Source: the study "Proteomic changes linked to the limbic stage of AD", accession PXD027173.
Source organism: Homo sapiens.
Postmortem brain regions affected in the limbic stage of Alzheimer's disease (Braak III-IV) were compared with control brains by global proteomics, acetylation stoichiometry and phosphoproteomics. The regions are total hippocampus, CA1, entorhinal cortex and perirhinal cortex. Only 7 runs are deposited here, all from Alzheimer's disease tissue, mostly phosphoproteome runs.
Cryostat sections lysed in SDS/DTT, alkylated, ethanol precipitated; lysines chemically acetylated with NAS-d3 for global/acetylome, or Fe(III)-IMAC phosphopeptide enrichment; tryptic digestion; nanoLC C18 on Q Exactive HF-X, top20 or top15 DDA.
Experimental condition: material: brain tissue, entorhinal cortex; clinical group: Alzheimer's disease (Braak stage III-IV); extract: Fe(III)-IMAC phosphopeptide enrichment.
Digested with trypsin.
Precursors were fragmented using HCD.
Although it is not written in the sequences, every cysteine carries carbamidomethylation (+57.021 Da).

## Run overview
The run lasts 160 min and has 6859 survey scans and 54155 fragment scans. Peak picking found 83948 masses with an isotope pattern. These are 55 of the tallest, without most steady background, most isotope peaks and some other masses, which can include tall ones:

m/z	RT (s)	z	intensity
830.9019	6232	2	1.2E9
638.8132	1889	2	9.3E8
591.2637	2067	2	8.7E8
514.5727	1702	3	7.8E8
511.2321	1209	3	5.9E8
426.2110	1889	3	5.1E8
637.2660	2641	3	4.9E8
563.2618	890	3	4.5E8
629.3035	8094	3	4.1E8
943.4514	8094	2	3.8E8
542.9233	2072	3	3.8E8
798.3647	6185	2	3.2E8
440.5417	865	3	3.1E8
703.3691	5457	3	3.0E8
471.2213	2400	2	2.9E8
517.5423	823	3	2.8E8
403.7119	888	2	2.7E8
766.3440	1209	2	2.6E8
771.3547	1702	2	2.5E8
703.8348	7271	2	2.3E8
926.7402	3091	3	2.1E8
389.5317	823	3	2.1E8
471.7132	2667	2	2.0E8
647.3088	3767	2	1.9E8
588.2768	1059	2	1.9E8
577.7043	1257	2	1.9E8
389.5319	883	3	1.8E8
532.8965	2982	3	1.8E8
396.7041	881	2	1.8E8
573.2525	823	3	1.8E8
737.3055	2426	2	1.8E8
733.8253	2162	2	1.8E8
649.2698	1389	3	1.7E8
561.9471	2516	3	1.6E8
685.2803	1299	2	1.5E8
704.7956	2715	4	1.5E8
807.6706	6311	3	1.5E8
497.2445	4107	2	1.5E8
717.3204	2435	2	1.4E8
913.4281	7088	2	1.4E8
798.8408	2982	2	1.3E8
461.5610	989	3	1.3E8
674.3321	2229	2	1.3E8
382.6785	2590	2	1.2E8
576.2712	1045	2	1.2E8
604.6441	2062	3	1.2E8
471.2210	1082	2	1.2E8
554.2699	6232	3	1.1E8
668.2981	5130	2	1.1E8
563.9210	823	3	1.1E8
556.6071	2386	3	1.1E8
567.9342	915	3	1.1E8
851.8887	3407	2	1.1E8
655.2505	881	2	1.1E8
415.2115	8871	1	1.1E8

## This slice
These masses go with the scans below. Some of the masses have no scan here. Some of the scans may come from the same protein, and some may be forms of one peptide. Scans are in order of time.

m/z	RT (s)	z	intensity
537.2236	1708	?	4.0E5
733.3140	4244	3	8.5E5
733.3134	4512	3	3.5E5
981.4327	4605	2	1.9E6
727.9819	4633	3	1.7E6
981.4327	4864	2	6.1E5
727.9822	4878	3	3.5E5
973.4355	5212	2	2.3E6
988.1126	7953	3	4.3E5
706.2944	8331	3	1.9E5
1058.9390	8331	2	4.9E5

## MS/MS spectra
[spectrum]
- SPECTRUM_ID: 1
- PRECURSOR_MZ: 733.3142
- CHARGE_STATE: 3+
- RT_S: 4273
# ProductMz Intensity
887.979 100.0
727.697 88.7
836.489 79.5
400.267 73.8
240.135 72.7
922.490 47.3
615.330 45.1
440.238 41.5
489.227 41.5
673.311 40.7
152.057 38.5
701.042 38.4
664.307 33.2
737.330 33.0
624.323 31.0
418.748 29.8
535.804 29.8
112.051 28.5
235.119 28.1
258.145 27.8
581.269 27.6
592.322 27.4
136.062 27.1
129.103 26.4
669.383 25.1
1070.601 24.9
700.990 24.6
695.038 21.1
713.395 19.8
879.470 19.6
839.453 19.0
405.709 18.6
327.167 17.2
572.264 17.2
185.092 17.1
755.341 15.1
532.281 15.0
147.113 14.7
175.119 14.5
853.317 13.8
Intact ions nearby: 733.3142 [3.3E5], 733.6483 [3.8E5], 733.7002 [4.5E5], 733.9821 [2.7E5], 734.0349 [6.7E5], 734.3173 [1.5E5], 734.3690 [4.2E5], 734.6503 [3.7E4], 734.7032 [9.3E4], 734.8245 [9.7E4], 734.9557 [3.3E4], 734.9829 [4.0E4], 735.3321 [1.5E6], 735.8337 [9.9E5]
First choice: M[Oxidation]GPSSS[Phospho]PIPSPSPS[Phospho]PTDPKR (prob. 0.50) or M[Oxidation]GPS[Phospho]SSPIPSPSPS[Phospho]PTDPKR (prob. 0.20) or M[Oxidation]GPSS[Phospho]SPIPSPSPS[Phospho]PTDPKR (prob. 0.20)
Source protein: Protein kinase C gamma type (PRKCG, P05129)
Annotated peaks under the best match: 175.119: y1 | 400.267: y3 | 440.238: y8-H3PO4++ | 489.227: y8++ | 532.281: y10-H3PO4++ | 572.264: y10-H2O++ | 581.269: y10++ | 624.323: y12-H3PO4++ | 664.307: y12-H2O++ | 673.311: y12++ | 713.395: y6 | 755.341: b8-H3PO4 | 853.317: b8 | 879.470: y8-H3PO4

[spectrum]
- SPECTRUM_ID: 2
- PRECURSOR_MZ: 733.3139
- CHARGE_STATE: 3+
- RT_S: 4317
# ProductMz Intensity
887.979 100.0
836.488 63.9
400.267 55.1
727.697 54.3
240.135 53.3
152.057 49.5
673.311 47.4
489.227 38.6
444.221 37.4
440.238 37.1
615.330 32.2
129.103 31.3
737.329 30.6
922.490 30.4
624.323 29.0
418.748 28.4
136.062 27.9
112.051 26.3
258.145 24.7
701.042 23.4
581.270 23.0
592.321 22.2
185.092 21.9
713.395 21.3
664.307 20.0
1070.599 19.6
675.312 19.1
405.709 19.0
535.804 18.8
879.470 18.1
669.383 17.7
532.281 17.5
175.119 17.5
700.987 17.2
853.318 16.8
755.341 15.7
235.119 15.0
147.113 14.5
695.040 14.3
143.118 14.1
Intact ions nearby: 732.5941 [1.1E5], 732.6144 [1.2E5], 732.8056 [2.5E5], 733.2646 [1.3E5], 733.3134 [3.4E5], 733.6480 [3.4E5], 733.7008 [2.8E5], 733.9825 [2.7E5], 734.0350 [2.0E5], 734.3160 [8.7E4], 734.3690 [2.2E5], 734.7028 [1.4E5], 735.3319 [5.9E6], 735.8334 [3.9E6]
First choice: M[Oxidation]GPSSS[Phospho]PIPSPSPS[Phospho]PTDPKR (prob. 0.50) or M[Oxidation]GPS[Phospho]SSPIPSPSPS[Phospho]PTDPKR (prob. 0.20) or M[Oxidation]GPSS[Phospho]SPIPSPSPS[Phospho]PTDPKR (prob. 0.20)
Source protein: Protein kinase C gamma type (PRKCG, P05129)
Annotated peaks under the best match: 175.119: y1 | 400.267: y3 | 440.238: y8-H3PO4++ | 489.227: y8++ | 532.281: y10-H3PO4++ | 581.270: y10++ | 624.323: y12-H3PO4++ | 664.307: y12-H2O++ | 673.311: y12++ | 713.395: y6 | 755.341: b8-H3PO4 | 853.318: b8 | 879.470: y8-H3PO4

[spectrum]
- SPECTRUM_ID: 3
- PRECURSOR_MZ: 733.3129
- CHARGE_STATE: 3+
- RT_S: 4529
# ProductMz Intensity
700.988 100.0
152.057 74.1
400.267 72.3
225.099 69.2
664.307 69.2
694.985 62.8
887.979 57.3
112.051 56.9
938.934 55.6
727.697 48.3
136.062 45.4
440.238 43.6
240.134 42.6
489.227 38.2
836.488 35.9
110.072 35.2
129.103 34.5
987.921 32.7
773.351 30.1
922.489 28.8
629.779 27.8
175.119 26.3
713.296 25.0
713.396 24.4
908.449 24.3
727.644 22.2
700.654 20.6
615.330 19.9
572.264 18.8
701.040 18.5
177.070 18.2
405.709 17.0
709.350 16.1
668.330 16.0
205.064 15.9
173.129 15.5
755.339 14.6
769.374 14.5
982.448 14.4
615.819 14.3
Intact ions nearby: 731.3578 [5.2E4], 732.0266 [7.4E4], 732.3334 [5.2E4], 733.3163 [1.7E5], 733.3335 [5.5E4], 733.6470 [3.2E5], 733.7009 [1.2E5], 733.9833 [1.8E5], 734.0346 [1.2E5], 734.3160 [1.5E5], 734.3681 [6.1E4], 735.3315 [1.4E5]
First choice: M[Oxidation]GPSSSPIPSPS[Phospho]PS[Phospho]PTDPKR (prob. 0.75) or M[Oxidation]GPSSSPIPS[Phospho]PSPS[Phospho]PTDPKR (prob. 0.15)
Source protein: Protein kinase C gamma type (PRKCG, P05129)
Annotated peaks under the best match: 175.119: y1 | 177.070: a2 | 205.064: b2 | 400.267: y3 | 440.238: y8-H3PO4++ | 489.227: y8++ | 572.264: y10-H3PO4++ | 664.307: y12-H3PO4++ | 700.654: precursor-H3PO4+++ | 709.350: b8-CH4SO | 713.296: y12++ | 713.396: y6 | 727.644: precursor-NH3+++ | 755.339: b8-H2O | 769.374: y14-H3PO4++ | 773.351: b8

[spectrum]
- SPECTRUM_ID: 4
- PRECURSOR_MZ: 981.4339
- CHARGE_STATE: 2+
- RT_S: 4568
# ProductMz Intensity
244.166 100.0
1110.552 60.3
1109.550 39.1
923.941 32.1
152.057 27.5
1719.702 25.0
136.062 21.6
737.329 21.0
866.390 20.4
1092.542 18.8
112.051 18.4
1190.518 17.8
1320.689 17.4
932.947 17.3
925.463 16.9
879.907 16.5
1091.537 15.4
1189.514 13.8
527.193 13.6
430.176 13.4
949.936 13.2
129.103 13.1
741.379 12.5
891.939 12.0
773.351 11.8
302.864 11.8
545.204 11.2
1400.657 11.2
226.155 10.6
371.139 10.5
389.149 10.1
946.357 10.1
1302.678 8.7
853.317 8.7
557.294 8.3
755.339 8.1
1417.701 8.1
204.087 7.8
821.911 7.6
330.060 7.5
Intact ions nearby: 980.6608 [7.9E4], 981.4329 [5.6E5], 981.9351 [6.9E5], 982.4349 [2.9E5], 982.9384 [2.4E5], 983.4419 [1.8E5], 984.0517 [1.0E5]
First choice: M[Oxidation]GPSSS[Phospho]PIPSPSPSPTDPK (prob. 0.65) or M[Oxidation]GPSSSPIPS[Phospho]PSPSPTDPK (prob. 0.15) or M[Oxidation]GPSS[Phospho]SPIPSPSPSPTDPK (prob. 0.10)
Source protein: Protein kinase C gamma type (PRKCG, P05129)
Annotated peaks under the best match: 129.103: y1-H2O | 226.155: y2-H2O | 244.166: y2 | 371.139: b4-H2O | 389.149: b4 | 545.204: b6-H3PO4 | 557.294: y5 | 741.379: y7 | 755.339: b8-H3PO4 | 853.317: b8 | 925.463: y9 | 1091.537: y11-H2O | 1092.542: y11-H2O iso1 | 1109.550: y11

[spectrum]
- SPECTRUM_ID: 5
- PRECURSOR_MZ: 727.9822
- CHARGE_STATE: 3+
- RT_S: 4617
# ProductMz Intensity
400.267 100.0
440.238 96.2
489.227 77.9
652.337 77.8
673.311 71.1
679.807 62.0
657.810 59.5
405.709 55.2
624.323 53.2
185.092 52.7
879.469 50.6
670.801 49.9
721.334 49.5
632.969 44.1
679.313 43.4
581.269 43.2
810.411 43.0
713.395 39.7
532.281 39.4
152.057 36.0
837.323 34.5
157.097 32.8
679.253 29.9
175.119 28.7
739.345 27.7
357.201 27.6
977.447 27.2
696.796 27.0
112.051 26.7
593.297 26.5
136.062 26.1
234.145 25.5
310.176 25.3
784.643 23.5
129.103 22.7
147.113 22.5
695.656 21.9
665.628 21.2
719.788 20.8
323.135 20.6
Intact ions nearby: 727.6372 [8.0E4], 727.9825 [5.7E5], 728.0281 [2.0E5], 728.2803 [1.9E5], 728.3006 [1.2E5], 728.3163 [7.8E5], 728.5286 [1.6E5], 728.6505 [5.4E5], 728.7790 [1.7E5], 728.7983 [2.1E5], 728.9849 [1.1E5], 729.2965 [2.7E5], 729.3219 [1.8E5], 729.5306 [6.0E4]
First choice: MGPSSS[Phospho]PIPSPSPS[Phospho]PTDPKR (prob. 0.45) or MGPS[Phospho]SSPIPSPSPS[Phospho]PTDPKR (prob. 0.20) or MGPSS[Phospho]SPIPSPSPS[Phospho]PTDPKR (prob. 0.20)
Source protein: Protein kinase C gamma type (PRKCG, P05129)
Annotated peaks under the best match: 157.097: internal-PS-CO | 175.119: y1 | 185.092: internal-PS | 357.201: y6++ | 400.267: y3 | 440.238: y8-H3PO4++ | 489.227: y8++ | 532.281: y10-H3PO4++ | 581.269: y10++ | 624.323: y12-H3PO4++ | 673.311: y12++ | 713.395: y6 | 721.334: y13-NH3++ | 739.345: b8-H3PO4 | 837.323: b8 | 879.469: y8-H3PO4 | 977.447: y8

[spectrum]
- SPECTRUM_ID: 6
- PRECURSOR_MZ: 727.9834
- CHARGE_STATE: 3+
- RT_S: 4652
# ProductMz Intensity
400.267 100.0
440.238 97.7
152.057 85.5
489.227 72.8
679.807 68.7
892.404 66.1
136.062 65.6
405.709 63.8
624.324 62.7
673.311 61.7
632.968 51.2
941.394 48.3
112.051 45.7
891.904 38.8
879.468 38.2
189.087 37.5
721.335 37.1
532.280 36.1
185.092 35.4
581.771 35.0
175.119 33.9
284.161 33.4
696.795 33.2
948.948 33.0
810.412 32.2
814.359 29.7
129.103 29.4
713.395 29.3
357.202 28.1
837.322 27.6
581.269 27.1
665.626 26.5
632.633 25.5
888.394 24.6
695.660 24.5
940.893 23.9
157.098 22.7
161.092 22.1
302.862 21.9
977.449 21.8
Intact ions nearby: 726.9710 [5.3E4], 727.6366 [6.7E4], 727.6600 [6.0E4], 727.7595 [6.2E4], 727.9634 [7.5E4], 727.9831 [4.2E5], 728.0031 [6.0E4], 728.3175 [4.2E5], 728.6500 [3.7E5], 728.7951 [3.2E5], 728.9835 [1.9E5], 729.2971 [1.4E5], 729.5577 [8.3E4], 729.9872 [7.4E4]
First choice: MGPSSS[Phospho]PIPSPSPS[Phospho]PTDPKR (prob. 0.45) or MGPS[Phospho]SSPIPSPSPS[Phospho]PTDPKR (prob. 0.20) or MGPSS[Phospho]SPIPSPSPS[Phospho]PTDPKR (prob. 0.20)
Source protein: Protein kinase C gamma type (PRKCG, P05129)
Annotated peaks under the best match: 175.119: y1 | 357.202: y6++ | 400.267: y3 | 440.238: y8-H3PO4++ | 489.227: y8++ | 532.280: y10-H3PO4++ | 581.269: y10++ | 581.771: y10++ iso1 | 624.324: y12-H3PO4++ | 673.311: y12++ | 713.395: y6 | 721.335: y13-NH3++ | 837.322: b8 | 879.468: y8-H3PO4 | 977.449: y8

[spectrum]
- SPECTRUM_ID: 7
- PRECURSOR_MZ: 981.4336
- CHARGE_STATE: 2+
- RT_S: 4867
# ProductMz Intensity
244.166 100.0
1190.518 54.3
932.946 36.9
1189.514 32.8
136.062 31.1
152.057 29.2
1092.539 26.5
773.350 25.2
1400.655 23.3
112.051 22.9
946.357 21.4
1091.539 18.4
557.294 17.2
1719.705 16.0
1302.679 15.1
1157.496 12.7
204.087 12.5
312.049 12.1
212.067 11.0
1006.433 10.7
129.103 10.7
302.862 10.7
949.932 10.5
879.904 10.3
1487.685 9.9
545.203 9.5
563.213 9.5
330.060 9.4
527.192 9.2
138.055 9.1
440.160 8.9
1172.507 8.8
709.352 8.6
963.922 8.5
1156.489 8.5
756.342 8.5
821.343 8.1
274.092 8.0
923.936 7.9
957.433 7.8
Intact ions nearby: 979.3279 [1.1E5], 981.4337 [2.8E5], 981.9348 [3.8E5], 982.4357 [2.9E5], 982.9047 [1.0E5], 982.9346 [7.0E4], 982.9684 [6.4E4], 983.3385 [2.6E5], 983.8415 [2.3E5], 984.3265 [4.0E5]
First choice: M[Oxidation]GPSSSPIPSPSPS[Phospho]PTDPK (prob. 0.85) or M[Oxidation]GPSSSPIPSPS[Phospho]PSPTDPK (prob. 0.05)
Source protein: Protein kinase C gamma type (PRKCG, P05129)
Annotated peaks under the best match: 129.103: y1-H2O | 244.166: y2 | 545.203: b6-H2O | 557.294: y5 | 563.213: b6 | 709.352: b8-CH4SO | 773.350: b8 | 821.343: y7 | 957.433: b10 | 1091.539: y11-H3PO4 | 1189.514: y11

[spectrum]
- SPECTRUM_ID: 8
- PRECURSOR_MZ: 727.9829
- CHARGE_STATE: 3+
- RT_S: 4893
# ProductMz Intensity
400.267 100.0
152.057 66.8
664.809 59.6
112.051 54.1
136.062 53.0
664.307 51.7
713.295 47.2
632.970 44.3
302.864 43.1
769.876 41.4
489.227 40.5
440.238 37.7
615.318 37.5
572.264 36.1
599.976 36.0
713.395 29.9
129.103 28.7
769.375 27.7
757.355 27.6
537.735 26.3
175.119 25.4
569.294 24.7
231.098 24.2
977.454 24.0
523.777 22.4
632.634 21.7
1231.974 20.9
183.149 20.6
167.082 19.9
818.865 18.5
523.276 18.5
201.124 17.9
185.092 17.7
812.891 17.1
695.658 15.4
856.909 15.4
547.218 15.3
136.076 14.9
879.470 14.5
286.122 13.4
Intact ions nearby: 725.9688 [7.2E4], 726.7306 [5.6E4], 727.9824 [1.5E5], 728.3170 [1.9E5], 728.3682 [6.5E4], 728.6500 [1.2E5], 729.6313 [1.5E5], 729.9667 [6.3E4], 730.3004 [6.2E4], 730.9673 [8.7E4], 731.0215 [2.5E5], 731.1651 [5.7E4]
First choice: MGPSSSPIPSPS[Phospho]PS[Phospho]PTDPKR (prob. 0.80) or MGPSSSPIPS[Phospho]PSPS[Phospho]PTDPKR (prob. 0.05)
Source protein: Protein kinase C gamma type (PRKCG, P05129)
Annotated peaks under the best match: 175.119: y1 | 286.122: b3 | 400.267: y3 | 440.238: y8-H3PO4++ | 489.227: y8++ | 547.218: b6 | 569.294: internal-PSSSPI | 572.264: y10-H3PO4++ | 664.307: y12-H3PO4++ | 664.809: y12-H3PO4++ iso1 | 713.295: y12++ | 713.395: y6 | 757.355: b8 | 769.375: y14-H3PO4++ | 769.876: y14-H3PO4++ iso1 | 812.891: y15-H3PO4++ | 879.470: y8-H3PO4 | 977.454: y8

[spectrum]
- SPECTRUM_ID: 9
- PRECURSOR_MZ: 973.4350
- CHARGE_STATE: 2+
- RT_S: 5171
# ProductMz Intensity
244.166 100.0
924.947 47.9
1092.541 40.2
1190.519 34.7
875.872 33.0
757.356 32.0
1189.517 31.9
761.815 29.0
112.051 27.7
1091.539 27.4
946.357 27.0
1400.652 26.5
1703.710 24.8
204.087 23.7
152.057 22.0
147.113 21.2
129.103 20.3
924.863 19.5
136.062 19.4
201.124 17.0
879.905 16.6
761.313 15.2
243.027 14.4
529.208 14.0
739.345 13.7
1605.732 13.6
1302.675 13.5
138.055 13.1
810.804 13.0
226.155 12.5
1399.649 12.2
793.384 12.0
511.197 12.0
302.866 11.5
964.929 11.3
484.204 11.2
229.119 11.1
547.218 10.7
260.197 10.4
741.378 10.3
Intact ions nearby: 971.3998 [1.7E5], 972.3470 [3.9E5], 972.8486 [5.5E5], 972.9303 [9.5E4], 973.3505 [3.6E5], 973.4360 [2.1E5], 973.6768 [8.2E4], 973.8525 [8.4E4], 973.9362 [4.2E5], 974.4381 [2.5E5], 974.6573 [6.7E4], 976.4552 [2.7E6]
Against scan 7, this peptide measures about 16.00 Da lighter. The peaks in common include that scan's y2 and y11. Moved by the same mass: scan 7's b6 to 547.218, b8 to 757.356.
First choice: MGPSSSPIPSPS[Phospho]PSPTDPK (prob. 0.50) or MGPSSSPIPS[Phospho]PSPSPTDPK (prob. 0.35)
Source protein: Protein kinase C gamma type (PRKCG, P05129)
Annotated peaks under the best match: 129.103: y1-H2O | 147.113: y1 | 226.155: y2-H2O | 244.166: y2 | 529.208: b6-H2O | 547.218: b6 | 739.345: b8-H2O | 741.378: y7 | 757.356: b8 | 964.929: precursor-NH3++ | 1091.539: y11-H3PO4 | 1189.517: y11 | 1190.519: y11 iso1 | 1399.649: y13

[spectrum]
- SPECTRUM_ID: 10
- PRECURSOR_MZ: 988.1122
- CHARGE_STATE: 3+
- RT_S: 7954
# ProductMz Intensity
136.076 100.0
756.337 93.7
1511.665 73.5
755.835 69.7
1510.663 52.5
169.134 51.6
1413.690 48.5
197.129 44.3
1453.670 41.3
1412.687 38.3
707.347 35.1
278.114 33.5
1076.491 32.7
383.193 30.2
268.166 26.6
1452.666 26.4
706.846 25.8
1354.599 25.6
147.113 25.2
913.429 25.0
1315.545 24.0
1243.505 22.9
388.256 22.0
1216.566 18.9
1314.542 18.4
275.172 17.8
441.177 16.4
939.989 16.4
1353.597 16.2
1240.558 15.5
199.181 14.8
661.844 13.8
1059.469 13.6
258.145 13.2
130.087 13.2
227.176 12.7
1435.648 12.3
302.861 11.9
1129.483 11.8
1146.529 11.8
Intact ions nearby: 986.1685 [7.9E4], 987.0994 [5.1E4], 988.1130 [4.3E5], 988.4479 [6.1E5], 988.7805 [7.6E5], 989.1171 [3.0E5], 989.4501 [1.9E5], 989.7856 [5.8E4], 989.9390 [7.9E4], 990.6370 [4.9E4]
First choice: LLNQEEGEYYNVPVADADNCS[Phospho]LLQK (prob. 0.90)
Source protein: Protein kinase C gamma type (PRKCG, P05129)
Annotated peaks: 130.087: y1-NH3 | 136.076: imm. Y | 147.113: y1 | 169.134: internal-VP-CO | 197.129: internal-VP | 199.181: a2 | 227.176: b2 | 258.145: y2-NH3 | 268.166: internal-PVA | 275.172: y2 | 278.114: internal-YN | 383.193: internal-PVAD | 388.256: y3 | 441.177: internal-YYN | 706.846: y13-H3PO4++ | 707.347: y13-H3PO4++ iso1 | 755.835: y13++ | 756.337: y13++ iso1 | 913.429: b8 | 1059.469: b9-NH3 | 1076.491: b9 | 1216.566: y11-H3PO4 | 1243.505: y10 | 1314.542: y11 | 1315.545: y11 iso1 | 1353.597: b11 | 1354.599: b11 iso1 | 1412.687: y13-H3PO4 | 1413.690: y13-H3PO4 iso1 | 1435.648: b12-NH3 | 1452.666: b12 | 1453.670: b12 iso1 | 1510.663: y13 | 1511.665: y13 iso1

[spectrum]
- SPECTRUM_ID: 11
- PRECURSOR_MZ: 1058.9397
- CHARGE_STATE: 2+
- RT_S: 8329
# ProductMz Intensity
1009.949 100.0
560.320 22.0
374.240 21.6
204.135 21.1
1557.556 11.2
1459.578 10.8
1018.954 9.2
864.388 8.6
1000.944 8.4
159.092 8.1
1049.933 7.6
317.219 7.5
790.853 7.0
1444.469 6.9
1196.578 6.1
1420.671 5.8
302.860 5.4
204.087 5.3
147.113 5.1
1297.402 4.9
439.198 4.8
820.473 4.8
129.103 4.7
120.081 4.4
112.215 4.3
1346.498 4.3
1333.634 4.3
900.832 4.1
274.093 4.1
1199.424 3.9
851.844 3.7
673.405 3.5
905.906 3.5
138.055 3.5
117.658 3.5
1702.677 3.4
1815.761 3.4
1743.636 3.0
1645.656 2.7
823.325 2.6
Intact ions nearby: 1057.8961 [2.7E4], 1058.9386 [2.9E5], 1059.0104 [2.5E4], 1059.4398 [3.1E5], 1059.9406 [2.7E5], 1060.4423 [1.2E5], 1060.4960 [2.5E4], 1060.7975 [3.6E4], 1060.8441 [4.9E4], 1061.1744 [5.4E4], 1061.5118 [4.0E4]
First choice: [Gln->pyro-Glu]-QPT[Phospho]FCSHCTDFIWGIGK (prob. 0.99)
Source protein: Protein kinase C gamma type (PRKCG, P05129)
Annotated peaks: 120.081: imm. F | 129.103: y1-H2O | 147.113: y1 | 159.092: imm. W | 204.135: y2 | 317.219: y3 | 374.240: y4 | 439.198: b4-H3PO4 | 560.320: y5 | 673.405: y6 | 790.853: y13++ | 820.473: y7 | 823.325: b7-H3PO4 | 851.844: b14-H3PO4++ | 864.388: y14++ | 900.832: b14++ | 905.906: y15-H3PO4++ | 1009.949: precursor-H3PO4++ | 1049.933: precursor-H2O++ | 1196.578: y10 | 1199.424: b10-H3PO4 | 1297.402: b10 | 1333.634: y11 | 1346.498: b11-H3PO4 | 1420.671: y12 | 1444.469: b11 | 1459.578: b12-H3PO4 | 1557.556: b12 | 1645.656: b13-H3PO4 | 1702.677: b14-H3PO4 | 1743.636: b13 | 1815.761: b15-H3PO4

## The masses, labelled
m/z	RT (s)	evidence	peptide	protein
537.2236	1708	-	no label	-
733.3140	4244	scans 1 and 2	M[Oxidation]GPSSS[Phospho]PIPSPSPS[Phospho]PTDPKR (site uncertain)	PRKCG
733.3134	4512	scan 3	M[Oxidation]GPSSSPIPSPS[Phospho]PS[Phospho]PTDPKR (site uncertain)	PRKCG
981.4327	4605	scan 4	M[Oxidation]GPSSS[Phospho]PIPSPSPSPTDPK (site uncertain)	PRKCG
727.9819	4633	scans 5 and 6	MGPSSS[Phospho]PIPSPSPS[Phospho]PTDPKR (site uncertain)	PRKCG
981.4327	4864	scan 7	M[Oxidation]GPSSSPIPSPSPS[Phospho]PTDPK (site uncertain)	PRKCG
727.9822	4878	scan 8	MGPSSSPIPSPS[Phospho]PS[Phospho]PTDPKR (site uncertain)	PRKCG
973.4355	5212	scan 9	MGPSSSPIPSPS[Phospho]PSPTDPK (site uncertain)	PRKCG
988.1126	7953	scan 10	LLNQEEGEYYNVPVADADNCS[Phospho]LLQK	PRKCG
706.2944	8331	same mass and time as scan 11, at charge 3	[Gln->pyro-Glu]-QPT[Phospho]FCSHCTDFIWGIGK	PRKCG
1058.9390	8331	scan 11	[Gln->pyro-Glu]-QPT[Phospho]FCSHCTDFIWGIGK	PRKCG

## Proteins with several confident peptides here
- Scans 1, 2, 3, 4, 5, 6, 7, 8, 9, 10 and 11: 4 peptides of Protein kinase C gamma type (PRKCG, P05129). These scans cover residues 45-61, 277-301 and 317-336 of its 697 residues.